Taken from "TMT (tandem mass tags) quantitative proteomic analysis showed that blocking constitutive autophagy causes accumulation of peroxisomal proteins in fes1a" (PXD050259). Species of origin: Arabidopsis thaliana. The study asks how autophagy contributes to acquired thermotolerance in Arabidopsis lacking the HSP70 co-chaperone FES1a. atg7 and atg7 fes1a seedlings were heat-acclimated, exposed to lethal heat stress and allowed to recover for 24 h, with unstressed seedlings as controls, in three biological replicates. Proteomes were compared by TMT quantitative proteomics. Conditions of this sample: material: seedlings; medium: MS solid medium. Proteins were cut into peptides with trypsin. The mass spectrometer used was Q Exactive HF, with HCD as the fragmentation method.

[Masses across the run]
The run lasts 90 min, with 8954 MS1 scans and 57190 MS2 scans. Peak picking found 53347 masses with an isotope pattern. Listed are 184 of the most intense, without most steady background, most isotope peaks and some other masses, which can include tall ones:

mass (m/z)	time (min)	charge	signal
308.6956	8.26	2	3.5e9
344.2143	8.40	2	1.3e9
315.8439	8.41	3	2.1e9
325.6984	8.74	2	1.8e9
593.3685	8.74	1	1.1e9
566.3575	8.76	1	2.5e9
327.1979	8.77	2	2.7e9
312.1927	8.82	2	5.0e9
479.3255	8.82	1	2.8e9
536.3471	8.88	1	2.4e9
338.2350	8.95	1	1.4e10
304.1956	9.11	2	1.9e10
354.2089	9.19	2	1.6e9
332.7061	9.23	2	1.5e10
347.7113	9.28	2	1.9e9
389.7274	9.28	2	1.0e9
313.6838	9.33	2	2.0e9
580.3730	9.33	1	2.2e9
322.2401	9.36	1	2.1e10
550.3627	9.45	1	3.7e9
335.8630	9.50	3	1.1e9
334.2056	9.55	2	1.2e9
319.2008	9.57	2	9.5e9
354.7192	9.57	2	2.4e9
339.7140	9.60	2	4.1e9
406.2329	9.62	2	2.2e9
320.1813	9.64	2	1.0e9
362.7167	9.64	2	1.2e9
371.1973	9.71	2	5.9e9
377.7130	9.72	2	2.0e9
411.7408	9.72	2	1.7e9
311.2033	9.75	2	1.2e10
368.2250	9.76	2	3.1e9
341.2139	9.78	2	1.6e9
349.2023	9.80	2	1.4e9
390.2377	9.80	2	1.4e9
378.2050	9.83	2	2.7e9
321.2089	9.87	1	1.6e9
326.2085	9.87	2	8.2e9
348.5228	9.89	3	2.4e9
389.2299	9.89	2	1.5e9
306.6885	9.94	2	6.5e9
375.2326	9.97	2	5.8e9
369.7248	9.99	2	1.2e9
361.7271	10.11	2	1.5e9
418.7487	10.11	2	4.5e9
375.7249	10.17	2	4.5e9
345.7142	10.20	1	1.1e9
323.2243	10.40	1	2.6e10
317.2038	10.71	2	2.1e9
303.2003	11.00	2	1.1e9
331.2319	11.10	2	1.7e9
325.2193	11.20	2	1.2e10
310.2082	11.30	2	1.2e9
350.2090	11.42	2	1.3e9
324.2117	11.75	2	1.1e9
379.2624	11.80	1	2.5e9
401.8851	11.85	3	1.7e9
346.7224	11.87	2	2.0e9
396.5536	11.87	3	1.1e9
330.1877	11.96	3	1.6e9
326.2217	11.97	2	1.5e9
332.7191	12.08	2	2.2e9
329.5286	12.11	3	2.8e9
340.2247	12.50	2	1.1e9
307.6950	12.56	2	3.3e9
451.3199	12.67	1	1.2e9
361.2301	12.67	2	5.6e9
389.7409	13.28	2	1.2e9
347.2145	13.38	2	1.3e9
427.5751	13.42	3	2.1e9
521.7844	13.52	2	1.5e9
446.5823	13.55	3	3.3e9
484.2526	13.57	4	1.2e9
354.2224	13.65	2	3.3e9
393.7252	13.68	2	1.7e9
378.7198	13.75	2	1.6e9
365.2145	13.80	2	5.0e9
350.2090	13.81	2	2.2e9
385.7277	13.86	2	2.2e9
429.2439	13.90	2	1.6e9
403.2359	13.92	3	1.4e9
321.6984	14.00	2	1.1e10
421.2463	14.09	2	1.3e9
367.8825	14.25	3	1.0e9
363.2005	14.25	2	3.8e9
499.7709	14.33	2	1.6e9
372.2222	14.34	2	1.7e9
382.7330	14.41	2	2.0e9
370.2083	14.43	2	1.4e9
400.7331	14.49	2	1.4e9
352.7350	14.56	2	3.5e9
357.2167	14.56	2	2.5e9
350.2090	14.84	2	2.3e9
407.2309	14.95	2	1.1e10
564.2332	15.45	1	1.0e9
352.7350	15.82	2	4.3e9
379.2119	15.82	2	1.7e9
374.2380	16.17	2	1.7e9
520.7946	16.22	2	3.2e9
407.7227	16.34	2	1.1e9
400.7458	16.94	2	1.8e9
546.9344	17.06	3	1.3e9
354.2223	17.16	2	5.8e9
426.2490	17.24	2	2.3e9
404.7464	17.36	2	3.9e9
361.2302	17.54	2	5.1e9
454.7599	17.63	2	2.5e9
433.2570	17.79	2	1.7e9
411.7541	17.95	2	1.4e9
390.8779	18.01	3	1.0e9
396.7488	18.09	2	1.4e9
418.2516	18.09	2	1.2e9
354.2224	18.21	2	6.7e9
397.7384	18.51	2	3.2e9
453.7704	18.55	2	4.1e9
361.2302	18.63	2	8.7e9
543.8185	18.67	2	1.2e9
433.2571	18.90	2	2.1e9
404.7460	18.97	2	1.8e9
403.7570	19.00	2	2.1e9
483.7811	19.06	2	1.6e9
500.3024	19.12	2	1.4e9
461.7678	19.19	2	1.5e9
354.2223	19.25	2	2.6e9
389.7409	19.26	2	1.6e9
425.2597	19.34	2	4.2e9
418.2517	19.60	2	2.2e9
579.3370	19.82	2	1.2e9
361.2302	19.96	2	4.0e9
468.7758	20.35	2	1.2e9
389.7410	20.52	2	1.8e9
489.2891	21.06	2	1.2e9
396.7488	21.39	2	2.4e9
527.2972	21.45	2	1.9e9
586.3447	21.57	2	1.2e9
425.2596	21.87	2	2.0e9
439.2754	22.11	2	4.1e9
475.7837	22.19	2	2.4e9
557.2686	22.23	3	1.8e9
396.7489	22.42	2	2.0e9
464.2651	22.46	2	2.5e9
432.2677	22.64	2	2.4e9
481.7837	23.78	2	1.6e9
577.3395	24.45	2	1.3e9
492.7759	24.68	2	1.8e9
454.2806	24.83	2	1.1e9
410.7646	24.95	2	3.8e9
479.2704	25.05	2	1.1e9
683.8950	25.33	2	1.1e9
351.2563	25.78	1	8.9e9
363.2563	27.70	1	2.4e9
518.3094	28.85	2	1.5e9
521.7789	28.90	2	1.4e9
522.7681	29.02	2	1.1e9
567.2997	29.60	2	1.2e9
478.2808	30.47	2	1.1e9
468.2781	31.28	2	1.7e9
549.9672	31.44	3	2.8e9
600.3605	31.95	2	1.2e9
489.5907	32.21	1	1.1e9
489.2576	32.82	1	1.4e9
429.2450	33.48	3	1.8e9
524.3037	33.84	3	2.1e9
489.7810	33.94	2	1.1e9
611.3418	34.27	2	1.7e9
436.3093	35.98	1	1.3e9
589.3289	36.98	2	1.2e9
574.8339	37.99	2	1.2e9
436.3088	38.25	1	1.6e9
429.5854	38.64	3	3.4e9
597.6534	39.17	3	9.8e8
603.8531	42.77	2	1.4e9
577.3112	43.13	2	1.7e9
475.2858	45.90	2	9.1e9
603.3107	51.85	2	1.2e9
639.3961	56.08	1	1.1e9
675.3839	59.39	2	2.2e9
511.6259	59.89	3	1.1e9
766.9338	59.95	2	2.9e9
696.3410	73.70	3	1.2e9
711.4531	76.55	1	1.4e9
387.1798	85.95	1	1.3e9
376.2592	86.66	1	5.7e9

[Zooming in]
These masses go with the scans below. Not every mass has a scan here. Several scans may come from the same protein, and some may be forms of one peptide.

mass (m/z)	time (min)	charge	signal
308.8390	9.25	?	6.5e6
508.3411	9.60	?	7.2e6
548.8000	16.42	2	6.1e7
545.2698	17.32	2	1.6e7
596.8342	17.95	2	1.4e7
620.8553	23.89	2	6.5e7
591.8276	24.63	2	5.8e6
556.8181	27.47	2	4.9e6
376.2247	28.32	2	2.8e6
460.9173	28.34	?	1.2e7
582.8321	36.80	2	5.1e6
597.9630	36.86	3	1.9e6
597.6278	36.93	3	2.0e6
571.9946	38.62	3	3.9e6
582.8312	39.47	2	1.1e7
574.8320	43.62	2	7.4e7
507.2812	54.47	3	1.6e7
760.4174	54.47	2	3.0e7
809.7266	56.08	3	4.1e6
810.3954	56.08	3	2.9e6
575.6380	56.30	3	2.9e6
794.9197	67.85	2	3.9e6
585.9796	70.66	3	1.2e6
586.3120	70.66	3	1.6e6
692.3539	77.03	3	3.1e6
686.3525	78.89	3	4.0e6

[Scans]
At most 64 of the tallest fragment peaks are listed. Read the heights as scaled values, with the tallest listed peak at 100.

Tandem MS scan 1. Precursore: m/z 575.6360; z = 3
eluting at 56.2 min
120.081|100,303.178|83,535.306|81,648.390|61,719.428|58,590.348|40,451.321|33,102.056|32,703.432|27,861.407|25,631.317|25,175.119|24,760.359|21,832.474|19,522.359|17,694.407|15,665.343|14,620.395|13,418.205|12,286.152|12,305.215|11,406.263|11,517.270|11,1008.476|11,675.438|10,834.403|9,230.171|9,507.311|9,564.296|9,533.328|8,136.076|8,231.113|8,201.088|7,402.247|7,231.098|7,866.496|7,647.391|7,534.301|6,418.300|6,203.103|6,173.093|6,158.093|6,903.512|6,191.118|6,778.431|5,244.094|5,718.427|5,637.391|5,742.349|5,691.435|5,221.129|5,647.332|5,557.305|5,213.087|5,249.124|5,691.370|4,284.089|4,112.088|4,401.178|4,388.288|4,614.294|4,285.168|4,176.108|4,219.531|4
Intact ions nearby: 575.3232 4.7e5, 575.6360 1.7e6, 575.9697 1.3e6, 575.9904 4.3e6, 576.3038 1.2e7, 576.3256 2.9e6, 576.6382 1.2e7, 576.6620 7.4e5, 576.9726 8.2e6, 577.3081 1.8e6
Leading candidate: [+304.2071]-GSDTLLDTTDAVGR, probability 0.85
Protein: Vacuolar fusion protein CCZ1 homolog A (CCZ1A, F4I2S4)
Fragment matches: immonium R-NH3 at 112.088; y1-NH3 at 158.093; y1 at 175.119; intact tag at 305.215; y4 at 402.247; y5 at 517.270; b3 at 564.296; b4-H2O at 647.332; b4 at 665.343; b5 at 778.431; y8 at 834.403

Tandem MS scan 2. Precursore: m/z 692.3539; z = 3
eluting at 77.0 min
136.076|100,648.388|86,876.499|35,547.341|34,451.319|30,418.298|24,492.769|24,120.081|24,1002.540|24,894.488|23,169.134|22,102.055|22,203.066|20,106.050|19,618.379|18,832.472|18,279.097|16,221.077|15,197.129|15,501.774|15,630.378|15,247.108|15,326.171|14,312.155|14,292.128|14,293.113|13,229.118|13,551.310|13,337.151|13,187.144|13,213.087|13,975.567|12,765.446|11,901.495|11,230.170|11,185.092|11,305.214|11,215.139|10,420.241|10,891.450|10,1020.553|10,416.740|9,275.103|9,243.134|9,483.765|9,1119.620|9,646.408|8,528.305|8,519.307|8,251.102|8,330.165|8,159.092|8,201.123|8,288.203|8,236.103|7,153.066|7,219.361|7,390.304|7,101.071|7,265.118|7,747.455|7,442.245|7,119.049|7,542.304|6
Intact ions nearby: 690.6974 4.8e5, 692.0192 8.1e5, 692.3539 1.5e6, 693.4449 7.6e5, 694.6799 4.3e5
Leading candidate: [+304.2071]-IETPSSTVVETIEYDS via the M+1 peak, probability 0.99
Protein: Probable plastid-lipid-associated protein 13, chloroplastic (PAP13, Q8S9M1)
Fragment matches: immonium E at 102.055; y1 at 106.050; immonium Y at 136.076; y2-H2O at 203.066; y2 at 221.077; intact tag at 305.214; int. VET-H2O at 312.155; int. VET at 330.165; a1 at 390.304; b1 at 418.298; b2 at 547.341; b3-H2O at 630.378; b3 at 648.388; b5 at 832.472; b6-H2O at 901.495; b7-H2O at 1002.540; b7 at 1020.553; b8 at 1119.620

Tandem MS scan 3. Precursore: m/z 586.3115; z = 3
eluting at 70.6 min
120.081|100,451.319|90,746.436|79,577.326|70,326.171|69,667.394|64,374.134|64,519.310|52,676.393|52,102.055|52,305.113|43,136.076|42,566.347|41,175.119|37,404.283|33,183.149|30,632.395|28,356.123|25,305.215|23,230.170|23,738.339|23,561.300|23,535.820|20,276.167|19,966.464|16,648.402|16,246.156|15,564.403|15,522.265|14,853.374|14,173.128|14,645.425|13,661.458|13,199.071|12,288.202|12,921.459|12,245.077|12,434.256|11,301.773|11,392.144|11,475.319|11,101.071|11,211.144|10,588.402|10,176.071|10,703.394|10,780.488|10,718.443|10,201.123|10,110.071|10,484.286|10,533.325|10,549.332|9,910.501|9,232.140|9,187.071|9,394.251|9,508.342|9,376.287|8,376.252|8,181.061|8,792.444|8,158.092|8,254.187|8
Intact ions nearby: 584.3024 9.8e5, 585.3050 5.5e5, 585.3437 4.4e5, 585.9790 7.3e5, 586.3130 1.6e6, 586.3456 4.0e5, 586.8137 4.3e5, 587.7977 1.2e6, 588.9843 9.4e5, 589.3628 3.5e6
Leading candidate: [+304.2071]-ASNVLLDSEFEAR via the M+2 peak, probability 0.90
Protein: non-specific serine/threonine protein kinase (At1g52540, A0A178W473)
Fragment matches: immonium E at 102.055; immonium F at 120.081; y1-NH3 at 158.092; y1 at 175.119; y2 at 246.156; intact tag at 305.215; b1 at 376.252; y4 at 522.265; a3 at 549.332; b3 at 577.326; a4 at 648.402; b4 at 676.393; y6 at 738.339; y7 at 853.374; y8 at 966.464

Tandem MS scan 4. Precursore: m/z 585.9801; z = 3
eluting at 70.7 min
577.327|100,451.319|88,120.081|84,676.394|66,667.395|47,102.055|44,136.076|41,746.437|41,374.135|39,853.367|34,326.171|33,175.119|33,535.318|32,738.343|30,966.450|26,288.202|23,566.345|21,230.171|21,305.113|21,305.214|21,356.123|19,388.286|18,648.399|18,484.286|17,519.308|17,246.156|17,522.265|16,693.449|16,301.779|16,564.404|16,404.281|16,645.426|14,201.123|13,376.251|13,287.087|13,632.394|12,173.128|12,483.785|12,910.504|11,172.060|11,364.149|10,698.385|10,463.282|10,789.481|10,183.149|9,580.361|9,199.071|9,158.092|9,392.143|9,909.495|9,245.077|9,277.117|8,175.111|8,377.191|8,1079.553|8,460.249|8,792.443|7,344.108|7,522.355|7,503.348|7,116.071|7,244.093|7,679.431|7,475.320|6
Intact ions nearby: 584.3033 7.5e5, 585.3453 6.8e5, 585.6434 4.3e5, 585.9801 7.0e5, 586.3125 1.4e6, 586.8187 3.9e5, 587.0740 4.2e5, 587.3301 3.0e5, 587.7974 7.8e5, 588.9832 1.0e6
Leading candidate: [+304.2071]-ASNVLLDSEFEAR via the M+1 peak, probability 0.99
Protein: non-specific serine/threonine protein kinase (At1g52540, A0A178W473)
Fragment matches: immonium E at 102.055; immonium F at 120.081; y1-NH3 at 158.092; y1 at 175.119; y2 at 246.156; intact tag at 305.214; int. SEF at 364.149; b1 at 376.251; b2 at 463.282; y4 at 522.265; b3 at 577.327; a4 at 648.399; b4 at 676.394; y6 at 738.343; b5 at 789.481; y7 at 853.367; y8 at 966.450

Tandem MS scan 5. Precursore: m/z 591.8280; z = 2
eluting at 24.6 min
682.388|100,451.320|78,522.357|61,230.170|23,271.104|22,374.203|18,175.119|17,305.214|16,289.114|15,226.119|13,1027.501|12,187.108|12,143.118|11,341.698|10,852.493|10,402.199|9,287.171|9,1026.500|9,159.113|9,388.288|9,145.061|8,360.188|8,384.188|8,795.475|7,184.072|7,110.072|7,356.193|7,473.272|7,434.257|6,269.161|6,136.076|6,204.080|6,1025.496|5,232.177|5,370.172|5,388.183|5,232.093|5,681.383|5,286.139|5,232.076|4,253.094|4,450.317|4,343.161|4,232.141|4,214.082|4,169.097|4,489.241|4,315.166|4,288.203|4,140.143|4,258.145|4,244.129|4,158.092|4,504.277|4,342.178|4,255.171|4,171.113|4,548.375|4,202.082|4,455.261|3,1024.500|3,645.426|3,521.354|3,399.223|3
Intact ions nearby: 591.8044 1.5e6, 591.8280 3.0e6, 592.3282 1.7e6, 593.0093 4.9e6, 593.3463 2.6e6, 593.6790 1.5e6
Leading candidate: VSGSGIC[+57.0215]AK[+304.2071], probability 0.99
Protein: Large ribosomal subunit protein uL13x (RPL13AC, Q9SVR0) (or a close relative)
Fragment matches: int. GI-CO at 143.118; int. SG at 145.061; a2 at 159.113; b2-H2O at 169.097; int. GI at 171.113; int. GSG-H2O at 184.072; b2 at 187.108; int. GSG at 202.082; int. C[+57.0215]A-CO at 204.080; int. SGS-H2O at 214.082; b3-H2O at 226.119; int. C[+57.0215]A at 232.076; int. SGS at 232.093; b3 at 244.129; int. SGI at 258.145; int. SGSG at 289.114; intact tag at 305.214; int. GSGI at 315.166; a5 at 360.188; b5-H2O at 370.172; b5 at 388.183; y1 at 451.320; y2 at 522.357; y3 at 682.388; y4 at 795.475; y5 at 852.493

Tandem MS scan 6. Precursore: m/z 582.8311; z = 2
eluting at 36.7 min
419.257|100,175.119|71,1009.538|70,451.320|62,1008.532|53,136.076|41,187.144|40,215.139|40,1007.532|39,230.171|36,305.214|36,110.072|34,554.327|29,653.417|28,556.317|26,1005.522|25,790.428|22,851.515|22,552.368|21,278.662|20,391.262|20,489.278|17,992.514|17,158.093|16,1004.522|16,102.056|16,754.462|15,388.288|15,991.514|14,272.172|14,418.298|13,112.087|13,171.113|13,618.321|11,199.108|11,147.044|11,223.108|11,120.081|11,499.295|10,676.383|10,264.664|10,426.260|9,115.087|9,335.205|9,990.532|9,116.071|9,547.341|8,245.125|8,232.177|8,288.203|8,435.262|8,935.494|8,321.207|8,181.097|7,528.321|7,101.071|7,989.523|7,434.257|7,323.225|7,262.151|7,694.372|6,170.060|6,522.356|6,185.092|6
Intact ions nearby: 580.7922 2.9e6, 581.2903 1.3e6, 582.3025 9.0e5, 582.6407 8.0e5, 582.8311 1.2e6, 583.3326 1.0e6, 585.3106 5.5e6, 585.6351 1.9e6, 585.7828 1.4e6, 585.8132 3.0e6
Leading candidate: [+304.2071]-IEENISR, probability 0.80
Protein: Vacuolar fusion protein CCZ1 homolog A (CCZ1A, F4I2S4), if the peptide is right
Fragment matches: immonium E at 102.056; immonium R-NH3 at 112.087; y1-NH3 at 158.093; y1 at 175.119; y2-NH3 at 245.125; y2 at 262.151; intact tag at 305.214; b1 at 418.298; y4 at 489.278; b2 at 547.341; y5 at 618.321; b3 at 676.383; b4 at 790.428

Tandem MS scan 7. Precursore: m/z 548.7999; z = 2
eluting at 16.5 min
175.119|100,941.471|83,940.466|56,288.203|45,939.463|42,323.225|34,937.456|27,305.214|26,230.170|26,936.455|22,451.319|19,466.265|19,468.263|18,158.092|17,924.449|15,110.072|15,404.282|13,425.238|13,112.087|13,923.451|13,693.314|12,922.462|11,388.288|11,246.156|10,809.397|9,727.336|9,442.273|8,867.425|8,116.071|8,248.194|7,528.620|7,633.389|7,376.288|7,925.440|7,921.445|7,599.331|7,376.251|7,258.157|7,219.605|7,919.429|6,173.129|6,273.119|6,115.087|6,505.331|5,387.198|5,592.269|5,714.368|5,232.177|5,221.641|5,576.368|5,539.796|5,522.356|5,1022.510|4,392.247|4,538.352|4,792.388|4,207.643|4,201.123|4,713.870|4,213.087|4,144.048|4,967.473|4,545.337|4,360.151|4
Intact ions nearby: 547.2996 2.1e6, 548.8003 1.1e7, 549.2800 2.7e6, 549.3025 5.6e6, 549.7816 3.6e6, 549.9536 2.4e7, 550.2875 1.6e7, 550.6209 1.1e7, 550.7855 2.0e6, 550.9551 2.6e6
Leading candidate: [+304.2071]-VTAGSSDR, probability 0.98
Protein: At2g43770 (At2g43770, O22826)
Fragment matches: immonium R-NH3 at 112.087; y1-NH3 at 158.092; y1 at 175.119; y2-NH3 at 273.119; intact tag at 305.214; y3-NH3 at 360.151; a1 at 376.288; b1 at 404.282; b2 at 505.331; p-H2O 2+ at 539.796; b3 at 576.368; y6 at 592.269; b4 at 633.389; y7 at 693.314

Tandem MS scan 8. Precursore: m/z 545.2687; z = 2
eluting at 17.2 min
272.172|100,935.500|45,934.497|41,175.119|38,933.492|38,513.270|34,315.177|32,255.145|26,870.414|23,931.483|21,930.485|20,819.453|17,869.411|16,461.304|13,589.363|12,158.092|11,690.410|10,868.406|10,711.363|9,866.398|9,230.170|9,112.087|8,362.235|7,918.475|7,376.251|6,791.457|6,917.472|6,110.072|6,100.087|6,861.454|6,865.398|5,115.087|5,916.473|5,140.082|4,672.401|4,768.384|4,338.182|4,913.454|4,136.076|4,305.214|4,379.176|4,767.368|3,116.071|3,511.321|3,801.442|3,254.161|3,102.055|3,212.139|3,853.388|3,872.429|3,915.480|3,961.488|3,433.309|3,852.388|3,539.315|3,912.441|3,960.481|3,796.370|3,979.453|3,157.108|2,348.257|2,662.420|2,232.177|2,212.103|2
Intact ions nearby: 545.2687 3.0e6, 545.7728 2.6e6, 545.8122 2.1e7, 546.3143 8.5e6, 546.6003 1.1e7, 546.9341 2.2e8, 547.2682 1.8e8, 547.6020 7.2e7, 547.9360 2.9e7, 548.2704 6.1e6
Leading candidate: [+304.2071]-AYGDGM[+15.9949]R, probability 0.65
Protein: Probable pectin methylesterase CGR2 (CGR2, Q9M2Y6), if the peptide is right
Fragment matches: immonium R-NH3 at 112.087; immonium Y at 136.076; y1-H2O at 157.108; y1-NH3 at 158.092; y1 at 175.119; intact tag at 305.214; y3-CH4SO at 315.177; a1 at 348.257; b1 at 376.251; y3 at 379.176; a2 at 511.321; p-CH4SO 2+ at 513.270; b2 at 539.315; b4 at 711.363; b5 at 768.384

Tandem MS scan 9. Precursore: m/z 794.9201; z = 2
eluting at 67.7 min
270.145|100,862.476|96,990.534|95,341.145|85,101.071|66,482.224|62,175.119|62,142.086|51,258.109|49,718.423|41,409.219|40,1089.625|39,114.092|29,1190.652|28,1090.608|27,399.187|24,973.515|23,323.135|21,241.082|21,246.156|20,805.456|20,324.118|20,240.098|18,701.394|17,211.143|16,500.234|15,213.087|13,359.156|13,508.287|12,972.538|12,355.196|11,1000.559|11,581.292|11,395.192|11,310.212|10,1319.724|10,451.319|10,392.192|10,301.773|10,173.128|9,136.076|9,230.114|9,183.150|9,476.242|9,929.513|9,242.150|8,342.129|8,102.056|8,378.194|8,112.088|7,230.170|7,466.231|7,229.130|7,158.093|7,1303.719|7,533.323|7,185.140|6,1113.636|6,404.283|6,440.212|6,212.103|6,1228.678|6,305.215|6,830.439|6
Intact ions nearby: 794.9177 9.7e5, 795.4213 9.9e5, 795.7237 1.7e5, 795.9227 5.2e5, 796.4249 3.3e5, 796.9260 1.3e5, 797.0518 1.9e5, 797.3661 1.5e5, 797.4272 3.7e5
Leading candidate: [+42.0106]-VQETVQGSPLVYAR, probability 0.99
Protein: Probable plastid-lipid-associated protein 13, chloroplastic (PAP13, Q8S9M1)
Fragment matches: immonium Q at 101.071; immonium E at 102.056; immonium R-NH3 at 112.088; a1 at 114.092; immonium Y at 136.076; b1 at 142.086; y1-NH3 at 158.093; y1 at 175.119; int. PL-CO at 183.150; int. PL at 211.143; y2-NH3 at 229.130; int. QE-CO at 230.114; int. QE-H2O at 240.098; a2 at 242.150; y2 at 246.156; int. QE at 258.109; b2 at 270.145; int. PLV at 310.212; int. QET-H2O at 341.145; int. GSPL at 355.196; int. QET at 359.156; y3-NH3 at 392.192; b3 at 399.187; y3 at 409.219; b4-H2O at 482.224; b4 at 500.234; y4 at 508.287; b5-H2O at 581.292; y6-NH3 at 701.394; y6 at 718.423; y7 at 805.456; y8 at 862.476; y9-NH3 at 973.515; y9 at 990.534; y11 at 1190.652

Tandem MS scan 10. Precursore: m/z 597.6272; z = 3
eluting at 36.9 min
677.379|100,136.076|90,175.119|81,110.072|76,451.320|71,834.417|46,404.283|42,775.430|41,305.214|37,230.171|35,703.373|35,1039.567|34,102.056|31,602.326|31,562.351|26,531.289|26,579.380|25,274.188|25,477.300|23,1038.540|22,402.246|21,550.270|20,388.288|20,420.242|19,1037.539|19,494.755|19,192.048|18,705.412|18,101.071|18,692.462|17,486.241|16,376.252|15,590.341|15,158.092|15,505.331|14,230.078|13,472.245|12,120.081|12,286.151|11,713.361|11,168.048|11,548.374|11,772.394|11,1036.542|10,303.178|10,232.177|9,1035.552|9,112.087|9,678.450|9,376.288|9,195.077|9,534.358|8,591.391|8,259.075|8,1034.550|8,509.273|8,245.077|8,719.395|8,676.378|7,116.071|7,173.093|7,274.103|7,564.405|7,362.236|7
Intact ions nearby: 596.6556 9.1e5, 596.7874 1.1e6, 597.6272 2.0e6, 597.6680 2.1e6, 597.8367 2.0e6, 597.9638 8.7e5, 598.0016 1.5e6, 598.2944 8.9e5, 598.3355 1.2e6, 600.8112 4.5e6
Leading candidate: [+304.2071]-VTGDYSC[+57.0215]TAEVQR via the M+1 peak, probability 0.99
Protein: Probable pectin methylesterase CGR2 (CGR2, Q9M2Y6)
Fragment matches: immonium Q at 101.071; immonium E at 102.056; immonium R-NH3 at 112.087; immonium Y at 136.076; y1-NH3 at 158.092; y1 at 175.119; int. TGD at 274.103; y2-NH3 at 286.151; y2 at 303.178; intact tag at 305.214; a1 at 376.288; y3 at 402.246; b1 at 404.283; b2 at 505.331; y4 at 531.289; a3 at 534.358; b3 at 562.351; y5 at 602.326; b4 at 677.379; y6 at 703.373

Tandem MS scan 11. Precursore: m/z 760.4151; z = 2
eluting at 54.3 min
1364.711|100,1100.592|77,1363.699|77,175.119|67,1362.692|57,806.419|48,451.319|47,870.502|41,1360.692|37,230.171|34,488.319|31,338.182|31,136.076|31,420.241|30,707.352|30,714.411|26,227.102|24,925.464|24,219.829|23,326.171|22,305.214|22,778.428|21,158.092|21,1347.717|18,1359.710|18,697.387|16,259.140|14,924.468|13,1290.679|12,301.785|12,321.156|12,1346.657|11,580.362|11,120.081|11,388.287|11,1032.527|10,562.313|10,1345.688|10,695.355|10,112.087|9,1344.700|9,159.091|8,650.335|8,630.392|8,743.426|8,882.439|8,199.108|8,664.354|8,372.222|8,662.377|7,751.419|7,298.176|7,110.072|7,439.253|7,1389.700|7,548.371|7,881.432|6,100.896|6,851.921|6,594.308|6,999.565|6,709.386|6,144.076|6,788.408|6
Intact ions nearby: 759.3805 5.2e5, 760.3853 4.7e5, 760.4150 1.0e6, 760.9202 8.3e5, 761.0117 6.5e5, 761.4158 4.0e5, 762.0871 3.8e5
Leading candidate: [+304.2071]-DTEGVPEVLTR, probability 0.99
Protein: Probable plastid-lipid-associated protein 13, chloroplastic (PAP13, Q8S9M1)
Fragment matches: immonium R-NH3 at 112.087; y1-NH3 at 158.092; y1 at 175.119; y2-NH3 at 259.140; intact tag at 305.214; int. VPE at 326.171; y3-NH3 at 372.222; b1 at 420.241; int. PEVL at 439.253; y4 at 488.319; b3 at 650.335; y6-NH3 at 697.387; b4 at 707.352; y6 at 714.411; p-H2O 2+ at 751.419; a5 at 778.428; b5-H2O at 788.408; b5 at 806.419; y8 at 870.502; b7 at 1032.527; y10 at 1100.592

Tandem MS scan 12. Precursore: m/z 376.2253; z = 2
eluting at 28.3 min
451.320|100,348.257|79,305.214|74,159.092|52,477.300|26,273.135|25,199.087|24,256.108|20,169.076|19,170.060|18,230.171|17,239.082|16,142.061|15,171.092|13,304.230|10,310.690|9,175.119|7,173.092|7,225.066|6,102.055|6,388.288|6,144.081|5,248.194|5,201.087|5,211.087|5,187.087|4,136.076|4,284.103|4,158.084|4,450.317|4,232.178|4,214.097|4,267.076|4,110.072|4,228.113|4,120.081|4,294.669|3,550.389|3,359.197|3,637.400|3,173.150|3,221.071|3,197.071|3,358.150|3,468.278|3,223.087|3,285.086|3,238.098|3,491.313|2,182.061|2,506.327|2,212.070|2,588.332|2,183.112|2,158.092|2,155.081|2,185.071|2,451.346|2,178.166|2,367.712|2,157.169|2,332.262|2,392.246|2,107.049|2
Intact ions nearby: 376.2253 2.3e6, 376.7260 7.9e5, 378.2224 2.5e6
Leading candidate: no confident match

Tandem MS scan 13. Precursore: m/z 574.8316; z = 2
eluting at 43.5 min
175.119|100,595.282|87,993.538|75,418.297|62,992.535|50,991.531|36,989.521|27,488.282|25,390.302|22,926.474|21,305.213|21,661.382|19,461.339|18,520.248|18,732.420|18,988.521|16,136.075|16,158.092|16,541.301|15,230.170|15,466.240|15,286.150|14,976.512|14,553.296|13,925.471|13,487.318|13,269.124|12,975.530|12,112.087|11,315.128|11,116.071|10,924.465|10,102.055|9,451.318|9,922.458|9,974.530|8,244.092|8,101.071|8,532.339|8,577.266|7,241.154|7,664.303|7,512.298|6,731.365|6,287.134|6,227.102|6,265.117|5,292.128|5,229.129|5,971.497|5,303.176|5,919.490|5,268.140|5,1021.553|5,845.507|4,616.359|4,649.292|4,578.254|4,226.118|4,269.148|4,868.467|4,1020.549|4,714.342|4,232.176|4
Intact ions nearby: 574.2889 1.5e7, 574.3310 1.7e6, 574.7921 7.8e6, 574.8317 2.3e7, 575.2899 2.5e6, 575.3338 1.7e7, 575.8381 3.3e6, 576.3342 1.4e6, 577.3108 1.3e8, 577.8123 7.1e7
Leading candidate: [+304.2071]-INEALER, probability 0.99
Protein: Probable cinnamyl alcohol dehydrogenase 1 (CAD1, Q9CAI3)
Fragment matches: immonium E at 102.055; immonium R-NH3 at 112.087; y1-NH3 at 158.092; y1 at 175.119; y2-H2O at 286.150; y2-NH3 at 287.134; intact tag at 305.213; int. NEA at 315.128; a1 at 390.302; b1 at 418.297; y4 at 488.282; b2 at 532.339; b3 at 661.382; y6-NH3 at 714.342; y6 at 731.365; b4 at 732.420; b5 at 845.507

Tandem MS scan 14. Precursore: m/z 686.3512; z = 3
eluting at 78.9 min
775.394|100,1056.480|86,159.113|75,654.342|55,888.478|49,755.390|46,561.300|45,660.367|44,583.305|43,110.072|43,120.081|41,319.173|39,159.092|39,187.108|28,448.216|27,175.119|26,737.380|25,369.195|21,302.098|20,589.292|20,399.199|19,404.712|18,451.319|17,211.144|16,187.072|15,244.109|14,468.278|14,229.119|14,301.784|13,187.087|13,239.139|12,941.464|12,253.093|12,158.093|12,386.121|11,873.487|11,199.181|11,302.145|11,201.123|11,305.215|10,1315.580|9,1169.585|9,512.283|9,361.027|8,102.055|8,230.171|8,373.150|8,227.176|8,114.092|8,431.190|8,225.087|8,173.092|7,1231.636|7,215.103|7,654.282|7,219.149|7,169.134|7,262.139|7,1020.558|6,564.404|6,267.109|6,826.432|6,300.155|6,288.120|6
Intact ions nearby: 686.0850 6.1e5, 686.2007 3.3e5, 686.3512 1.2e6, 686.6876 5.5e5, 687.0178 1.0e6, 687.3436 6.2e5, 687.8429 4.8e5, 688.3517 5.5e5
Leading candidate: [+304.2071]-YDATADDLIDVIEGSR, probability 0.99
Protein: Developmentally-regulated G-protein 3 (DRG3, Q9SVA6)
Fragment matches: immonium E at 102.055; y1-NH3 at 158.093; int. AT at 173.092; y1 at 175.119; int. DA at 187.072; int. DV-CO at 187.108; int. LI-CO at 199.181; int. DL-CO at 201.123; int. DV at 215.103; int. LI at 227.176; int. DL at 229.119; int. DAT at 288.120; int. IEG at 300.155; int. ADD at 302.098; y3-NH3 at 302.145; intact tag at 305.215; y3 at 319.173; y4-NH3 at 431.190; y4 at 448.216; b1 at 468.278; y5 at 561.300; b2 at 583.305; b3 at 654.342; y6 at 660.367; b4-H2O at 737.380; b4 at 755.390; y7 at 775.394; b5 at 826.432; y8 at 888.478; b7 at 1056.480

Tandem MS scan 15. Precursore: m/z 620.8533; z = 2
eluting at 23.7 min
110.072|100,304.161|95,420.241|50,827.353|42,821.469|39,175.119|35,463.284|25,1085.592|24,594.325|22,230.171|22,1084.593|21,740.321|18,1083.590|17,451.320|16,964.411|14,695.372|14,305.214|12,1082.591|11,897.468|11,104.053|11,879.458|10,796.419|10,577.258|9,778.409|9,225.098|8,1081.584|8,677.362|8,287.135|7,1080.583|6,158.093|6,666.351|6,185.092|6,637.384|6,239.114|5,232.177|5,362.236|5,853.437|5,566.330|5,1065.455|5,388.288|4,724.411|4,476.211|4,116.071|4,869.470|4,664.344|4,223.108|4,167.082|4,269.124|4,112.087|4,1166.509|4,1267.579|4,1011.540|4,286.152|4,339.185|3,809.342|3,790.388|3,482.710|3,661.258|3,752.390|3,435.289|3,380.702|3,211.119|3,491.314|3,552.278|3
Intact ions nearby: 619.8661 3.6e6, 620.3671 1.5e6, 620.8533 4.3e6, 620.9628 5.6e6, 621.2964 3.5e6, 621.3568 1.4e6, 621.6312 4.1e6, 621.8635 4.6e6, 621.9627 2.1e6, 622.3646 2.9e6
Leading candidate: unidentified

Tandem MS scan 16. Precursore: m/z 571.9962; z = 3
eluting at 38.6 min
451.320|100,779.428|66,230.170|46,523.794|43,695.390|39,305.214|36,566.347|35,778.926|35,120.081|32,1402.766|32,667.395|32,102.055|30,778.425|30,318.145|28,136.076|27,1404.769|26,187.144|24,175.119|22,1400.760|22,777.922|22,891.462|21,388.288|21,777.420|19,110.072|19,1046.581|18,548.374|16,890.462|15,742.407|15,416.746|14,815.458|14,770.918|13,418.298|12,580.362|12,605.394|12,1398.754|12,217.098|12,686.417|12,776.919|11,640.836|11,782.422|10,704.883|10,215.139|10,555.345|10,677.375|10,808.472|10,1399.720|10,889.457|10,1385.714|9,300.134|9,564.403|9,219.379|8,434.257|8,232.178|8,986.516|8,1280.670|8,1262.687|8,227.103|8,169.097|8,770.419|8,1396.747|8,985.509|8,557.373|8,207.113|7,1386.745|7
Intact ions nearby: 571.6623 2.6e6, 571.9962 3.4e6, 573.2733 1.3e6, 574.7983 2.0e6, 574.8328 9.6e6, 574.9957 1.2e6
Leading candidate: [+304.2071]-LREEVDSEK[+304.2071] via the M+1 peak, probability 0.99
Protein: Vacuolar fusion protein CCZ1 homolog A (CCZ1A, F4I2S4)
Fragment matches: immonium E at 102.055; intact tag at 305.214; b4 2+ at 416.746; b1 at 418.298; y1 at 451.320; b6 2+ at 523.794; b2-NH3 at 557.373; y2 at 580.362; y3 at 667.395; b3-NH3 at 686.417; y4 at 782.422; b4-NH3 at 815.458; b6 at 1046.581

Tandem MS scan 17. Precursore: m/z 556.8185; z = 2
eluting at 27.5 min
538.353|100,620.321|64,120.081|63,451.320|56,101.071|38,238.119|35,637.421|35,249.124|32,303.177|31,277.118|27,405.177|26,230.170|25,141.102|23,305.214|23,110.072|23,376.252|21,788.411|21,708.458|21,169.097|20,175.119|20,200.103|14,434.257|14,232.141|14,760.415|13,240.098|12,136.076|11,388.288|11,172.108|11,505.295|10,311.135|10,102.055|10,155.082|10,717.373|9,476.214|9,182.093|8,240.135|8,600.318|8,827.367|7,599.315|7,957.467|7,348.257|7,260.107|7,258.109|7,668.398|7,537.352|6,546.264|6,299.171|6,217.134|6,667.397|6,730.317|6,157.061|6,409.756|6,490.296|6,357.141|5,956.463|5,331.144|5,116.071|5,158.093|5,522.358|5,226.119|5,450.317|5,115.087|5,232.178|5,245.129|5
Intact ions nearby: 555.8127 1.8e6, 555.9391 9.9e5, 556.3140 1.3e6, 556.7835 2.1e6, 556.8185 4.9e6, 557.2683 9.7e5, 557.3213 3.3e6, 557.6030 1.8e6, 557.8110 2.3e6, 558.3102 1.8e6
Leading candidate: FEQAVSK[+304.2071], probability 0.98
Protein: Probable pectin methylesterase CGR2 (CGR2, Q9M2Y6)
Fragment matches: immonium Q at 101.071; immonium E at 102.055; immonium F at 120.081; a2 at 249.124; b2 at 277.118; int. QAV at 299.171; intact tag at 305.214; b3 at 405.177; y5-H2O 2+ at 409.756; y1 at 451.320; b4 at 476.214; y2 at 538.353; y3 at 637.421; y4 at 708.458

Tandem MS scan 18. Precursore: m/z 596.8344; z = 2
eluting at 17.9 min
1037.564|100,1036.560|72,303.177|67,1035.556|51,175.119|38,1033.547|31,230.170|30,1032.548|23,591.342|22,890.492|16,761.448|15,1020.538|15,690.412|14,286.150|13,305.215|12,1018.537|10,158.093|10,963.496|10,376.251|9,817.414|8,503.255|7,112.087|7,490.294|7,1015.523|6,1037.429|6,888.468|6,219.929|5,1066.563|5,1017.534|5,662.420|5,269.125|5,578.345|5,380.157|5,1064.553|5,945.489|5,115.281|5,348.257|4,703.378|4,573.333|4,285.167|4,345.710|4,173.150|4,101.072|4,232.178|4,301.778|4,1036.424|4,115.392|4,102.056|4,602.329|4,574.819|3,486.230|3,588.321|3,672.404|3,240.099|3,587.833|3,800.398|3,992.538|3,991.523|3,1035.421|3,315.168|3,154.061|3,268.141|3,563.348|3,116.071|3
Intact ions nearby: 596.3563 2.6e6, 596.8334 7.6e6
Leading candidate: [+304.2071]-ANTVAEQR, probability 0.99
Protein: DUF7026 domain-containing protein (At5g64480, Q9FGE8)
Fragment matches: immonium Q at 101.072; immonium E at 102.056; immonium R-NH3 at 112.087; y1-NH3 at 158.093; y1 at 175.119; y2-H2O at 285.167; y2-NH3 at 286.150; y2 at 303.177; intact tag at 305.215; int. NTV at 315.168; a1 at 348.257; b1 at 376.251; y4-NH3 at 486.230; b2 at 490.294; y4 at 503.255; a3 at 563.348; b3-H2O at 573.333; p-H2O 2+ at 587.833; p-NH3 2+ at 588.321; b3 at 591.342; y5 at 602.329; a4 at 662.420; b4-H2O at 672.404; b4 at 690.412; y6 at 703.378; b5 at 761.448; y7-NH3 at 800.398; y7 at 817.414; b6 at 890.492; b7 at 1018.537

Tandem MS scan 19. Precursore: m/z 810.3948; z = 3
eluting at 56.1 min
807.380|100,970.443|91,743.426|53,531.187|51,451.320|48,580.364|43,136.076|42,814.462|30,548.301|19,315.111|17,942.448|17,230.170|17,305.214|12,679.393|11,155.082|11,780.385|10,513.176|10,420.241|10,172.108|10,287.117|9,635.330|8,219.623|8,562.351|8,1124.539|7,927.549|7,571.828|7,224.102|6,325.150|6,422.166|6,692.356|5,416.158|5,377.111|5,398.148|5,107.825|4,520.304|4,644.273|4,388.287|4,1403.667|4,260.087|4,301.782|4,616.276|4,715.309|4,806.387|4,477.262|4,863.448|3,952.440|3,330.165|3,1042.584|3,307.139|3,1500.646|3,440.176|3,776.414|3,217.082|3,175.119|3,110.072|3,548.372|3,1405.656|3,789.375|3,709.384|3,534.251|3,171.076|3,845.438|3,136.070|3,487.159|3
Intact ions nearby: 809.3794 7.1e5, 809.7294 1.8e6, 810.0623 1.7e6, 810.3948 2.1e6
Leading candidate: [+304.2071]-DGASGDYPGC[+57.0215]TDLAYEK[+304.2071] via the M+2 peak, probability 0.99
Protein: Glycerophosphodiester phosphodiesterase GDPDL1 (GDPDL1, Q7Y208)
Fragment matches: immonium Y at 136.076; int. PG at 155.082; int. TD at 217.082; int. SGD at 260.087; intact tag at 305.214; int. PGC[+57.0215] at 315.111; int. TDL at 330.165; int. C[+57.0215]TD at 377.111; int. PGC[+57.0215]T at 416.158; b1 at 420.241; y1 at 451.320; b2 at 477.262; a3 at 520.304; int. PGC[+57.0215]TD at 531.187; b3 at 548.301; y2-H2O at 562.351; y2 at 580.364; b4 at 635.330; int. PGC[+57.0215]TDL at 644.273; b5 at 692.356; y3 at 743.426; b6-H2O at 789.375; b6 at 807.380; y4 at 814.462; y5 at 927.549; a7 at 942.448; b7-H2O at 952.440; b7 at 970.443; y6 at 1042.584

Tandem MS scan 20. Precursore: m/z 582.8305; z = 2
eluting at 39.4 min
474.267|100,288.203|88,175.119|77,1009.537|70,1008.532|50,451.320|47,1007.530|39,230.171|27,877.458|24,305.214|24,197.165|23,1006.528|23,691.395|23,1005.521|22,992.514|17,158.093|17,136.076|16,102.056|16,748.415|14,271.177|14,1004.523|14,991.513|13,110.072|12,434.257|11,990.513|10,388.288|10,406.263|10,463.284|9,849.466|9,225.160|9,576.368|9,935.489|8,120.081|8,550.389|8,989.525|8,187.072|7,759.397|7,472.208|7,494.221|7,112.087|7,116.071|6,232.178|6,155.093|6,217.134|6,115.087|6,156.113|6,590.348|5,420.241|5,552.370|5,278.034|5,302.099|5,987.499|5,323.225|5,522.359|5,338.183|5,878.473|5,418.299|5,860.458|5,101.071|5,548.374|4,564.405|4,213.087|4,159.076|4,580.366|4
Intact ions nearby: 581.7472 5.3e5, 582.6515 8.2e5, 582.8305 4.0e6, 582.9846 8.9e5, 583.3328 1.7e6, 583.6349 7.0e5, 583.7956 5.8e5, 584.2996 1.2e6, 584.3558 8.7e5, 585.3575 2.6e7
Leading candidate: [+304.2071]-TGLDGEIR, probability 0.99
Protein: Peroxidase 70 (PER70, Q9FMI7)
Fragment matches: immonium E at 102.056; immonium R-NH3 at 112.087; y1-NH3 at 158.093; y1 at 175.119; y2-NH3 at 271.177; y2 at 288.203; int. DGE at 302.099; intact tag at 305.214; b1 at 406.263; b2 at 463.284; y4 at 474.267; a3 at 548.374; b3 at 576.368; b4 at 691.395; b5 at 748.415; y7 at 759.397; a6 at 849.466; b6 at 877.458

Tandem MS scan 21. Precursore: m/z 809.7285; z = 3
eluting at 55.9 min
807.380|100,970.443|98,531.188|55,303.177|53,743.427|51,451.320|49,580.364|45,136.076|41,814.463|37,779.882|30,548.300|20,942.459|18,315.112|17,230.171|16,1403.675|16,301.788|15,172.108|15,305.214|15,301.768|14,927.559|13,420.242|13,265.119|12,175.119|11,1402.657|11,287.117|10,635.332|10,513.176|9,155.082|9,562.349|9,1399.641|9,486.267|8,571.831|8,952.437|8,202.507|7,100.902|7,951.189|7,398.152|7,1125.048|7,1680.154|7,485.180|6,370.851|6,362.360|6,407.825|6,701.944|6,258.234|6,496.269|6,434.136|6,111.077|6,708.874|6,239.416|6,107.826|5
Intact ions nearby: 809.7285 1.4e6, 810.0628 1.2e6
Leading candidate: [+304.2071]-DGASGDYPGC[+57.0215]TDLAYEK[+304.2071], probability 0.99
Protein: Glycerophosphodiester phosphodiesterase GDPDL1 (GDPDL1, Q7Y208)
Fragment matches: immonium Y at 136.076; int. PG at 155.082; intact tag at 305.214; int. PGC[+57.0215] at 315.112; b1 at 420.242; int. GC[+57.0215]TD at 434.136; y1 at 451.320; int. PGC[+57.0215]TD at 531.188; b3 at 548.300; y2-H2O at 562.349; y2 at 580.364; b4 at 635.332; y3 at 743.427; b6 at 807.380; y4 at 814.463; b7-H2O at 952.437; b7 at 970.443

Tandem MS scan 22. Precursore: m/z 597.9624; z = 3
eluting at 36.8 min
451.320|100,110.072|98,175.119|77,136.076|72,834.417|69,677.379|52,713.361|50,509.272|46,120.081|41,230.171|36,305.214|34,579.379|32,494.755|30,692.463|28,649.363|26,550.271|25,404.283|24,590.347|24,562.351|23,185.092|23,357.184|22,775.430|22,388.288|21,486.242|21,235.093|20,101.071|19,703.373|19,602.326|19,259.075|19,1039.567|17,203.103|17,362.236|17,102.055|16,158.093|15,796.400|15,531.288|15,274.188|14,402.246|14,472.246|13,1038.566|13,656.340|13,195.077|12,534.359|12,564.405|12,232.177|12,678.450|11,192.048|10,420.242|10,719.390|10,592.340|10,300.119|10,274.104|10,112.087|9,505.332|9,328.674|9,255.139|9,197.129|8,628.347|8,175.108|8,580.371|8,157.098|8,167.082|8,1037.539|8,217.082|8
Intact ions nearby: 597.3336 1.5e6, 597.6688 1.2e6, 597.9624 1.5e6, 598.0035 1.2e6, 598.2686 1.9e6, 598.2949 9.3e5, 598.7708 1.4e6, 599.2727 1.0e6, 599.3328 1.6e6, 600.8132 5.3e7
Leading candidate: [+304.2071]-VTGDYSC[+57.0215]TAEVQR via the M+2 peak, probability 0.99
Protein: Probable pectin methylesterase CGR2 (CGR2, Q9M2Y6)
Fragment matches: immonium Q at 101.071; immonium E at 102.055; immonium R-NH3 at 112.087; immonium Y at 136.076; y1-NH3 at 158.093; y1 at 175.119; int. TGD at 274.104; intact tag at 305.214; y3 at 402.246; b1 at 404.283; b2 at 505.332; y4 at 531.288; a3 at 534.359; b3 at 562.351; y5 at 602.326; b4 at 677.379; y6 at 703.373

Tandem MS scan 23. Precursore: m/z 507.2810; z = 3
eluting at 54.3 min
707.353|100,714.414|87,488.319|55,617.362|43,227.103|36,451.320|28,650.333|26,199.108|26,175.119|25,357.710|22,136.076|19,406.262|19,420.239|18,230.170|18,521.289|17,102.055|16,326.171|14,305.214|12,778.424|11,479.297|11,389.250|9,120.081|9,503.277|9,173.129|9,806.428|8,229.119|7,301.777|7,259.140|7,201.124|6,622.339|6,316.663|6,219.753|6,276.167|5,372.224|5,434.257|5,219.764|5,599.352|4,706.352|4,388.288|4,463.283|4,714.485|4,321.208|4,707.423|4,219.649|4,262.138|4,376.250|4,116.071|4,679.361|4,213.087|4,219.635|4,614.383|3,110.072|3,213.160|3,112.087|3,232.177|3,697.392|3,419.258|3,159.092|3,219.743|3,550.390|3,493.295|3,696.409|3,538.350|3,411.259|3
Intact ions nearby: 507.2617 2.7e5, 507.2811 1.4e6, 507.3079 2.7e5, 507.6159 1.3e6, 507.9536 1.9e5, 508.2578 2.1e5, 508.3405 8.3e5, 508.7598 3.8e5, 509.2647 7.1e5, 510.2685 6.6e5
Same neutral mass as scan 11, in a different charge state and at about the same time. Shared peaks include that scan's b1, b3, b4, b5, y1, y4 and y6.
Leading candidate: [+304.2071]-DTEGVPEVLTR, probability 0.99
Protein: Probable plastid-lipid-associated protein 13, chloroplastic (PAP13, Q8S9M1)
Fragment matches: immonium E at 102.055; immonium R-NH3 at 112.087; y1 at 175.119; int. PE-CO at 199.108; int. EV-CO at 201.124; int. VL at 213.160; int. PE at 227.103; int. EV at 229.119; y2-NH3 at 259.140; y2 at 276.167; intact tag at 305.214; int. VPE at 326.171; y6 2+ at 357.710; y3-NH3 at 372.224; y3 at 389.250; b1 at 420.239; y4 at 488.319; a2 at 493.295; b2-H2O at 503.277; b2 at 521.289; y5-H2O at 599.352; y5 at 617.362; a3 at 622.339; b3 at 650.333; a4 at 679.361; y6-H2O at 696.409; y6-NH3 at 697.392; b4 at 707.353; y6 at 714.414; a5 at 778.424; b5 at 806.428

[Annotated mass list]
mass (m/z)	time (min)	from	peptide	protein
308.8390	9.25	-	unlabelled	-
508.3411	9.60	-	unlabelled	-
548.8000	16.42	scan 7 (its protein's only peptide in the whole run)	[+304.2071]-VTAGSSDR	At2g43770 (O22826) (rests on one peptide)
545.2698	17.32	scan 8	[+304.2071]-AYGDGM[+15.9949]R (uncertain)	CGR2, if the peptide is right
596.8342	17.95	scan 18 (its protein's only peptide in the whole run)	[+304.2071]-ANTVAEQR	DUF7026 domain-containing protein (Q9FGE8) (rests on one peptide)
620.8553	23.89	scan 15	unlabelled	-
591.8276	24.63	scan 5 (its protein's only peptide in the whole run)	VSGSGIC[+57.0215]AK[+304.2071]	RPL13AC (or a close relative) (rests on one peptide)
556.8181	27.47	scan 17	FEQAVSK[+304.2071]	CGR2
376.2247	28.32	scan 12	unlabelled	-
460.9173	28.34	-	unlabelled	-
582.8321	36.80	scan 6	[+304.2071]-IEENISR (uncertain)	CCZ1A, if the peptide is right
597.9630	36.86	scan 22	[+304.2071]-VTGDYSC[+57.0215]TAEVQR via the M+2 peak	CGR2
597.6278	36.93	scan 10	[+304.2071]-VTGDYSC[+57.0215]TAEVQR via the M+1 peak	CGR2
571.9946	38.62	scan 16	[+304.2071]-LREEVDSEK[+304.2071] via the M+1 peak	CCZ1A
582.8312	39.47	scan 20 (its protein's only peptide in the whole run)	[+304.2071]-TGLDGEIR	PER70 (rests on one peptide)
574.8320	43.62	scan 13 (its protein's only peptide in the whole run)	[+304.2071]-INEALER	CAD1 (rests on one peptide)
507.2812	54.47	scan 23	[+304.2071]-DTEGVPEVLTR	PAP13
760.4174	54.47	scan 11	[+304.2071]-DTEGVPEVLTR	PAP13
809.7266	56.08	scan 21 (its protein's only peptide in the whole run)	[+304.2071]-DGASGDYPGC[+57.0215]TDLAYEK[+304.2071]	GDPDL1 (rests on one peptide)
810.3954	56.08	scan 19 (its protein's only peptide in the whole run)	[+304.2071]-DGASGDYPGC[+57.0215]TDLAYEK[+304.2071] via the M+2 peak	GDPDL1 (rests on one peptide)
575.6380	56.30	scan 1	[+304.2071]-GSDTLLDTTDAVGR	CCZ1A
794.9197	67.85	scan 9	[+42.0106]-VQETVQGSPLVYAR	PAP13
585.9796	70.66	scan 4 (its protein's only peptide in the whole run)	[+304.2071]-ASNVLLDSEFEAR via the M+1 peak	non-specific serine/threonine protein kinase (A0A178W473) (rests on one peptide)
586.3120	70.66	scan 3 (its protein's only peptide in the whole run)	[+304.2071]-ASNVLLDSEFEAR via the M+2 peak	non-specific serine/threonine protein kinase (A0A178W473) (rests on one peptide)
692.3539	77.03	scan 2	[+304.2071]-IETPSSTVVETIEYDS via the M+1 peak	PAP13
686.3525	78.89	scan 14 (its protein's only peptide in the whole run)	[+304.2071]-YDATADDLIDVIEGSR	DRG3 (rests on one peptide)

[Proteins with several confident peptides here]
- Scans 1 and 16: 2 peptides of Vacuolar fusion protein CCZ1 homolog A (CCZ1A, F4I2S4). These scans cover residues 442-450 and 489-502 of its 515 residues. Scan 6 may belong here too.
- Scans 2, 9, 11 and 23: 3 peptides of Probable plastid-lipid-associated protein 13, chloroplastic (PAP13, Q8S9M1). These scans cover residues 51-64 and 273-299 of its 299 residues.
- Scans 10, 17 and 22: 2 peptides of Probable pectin methylesterase CGR2 (CGR2, Q9M2Y6). These scans cover residues 66-78 and 239-245 of its 261 residues. Scan 8 may belong here too.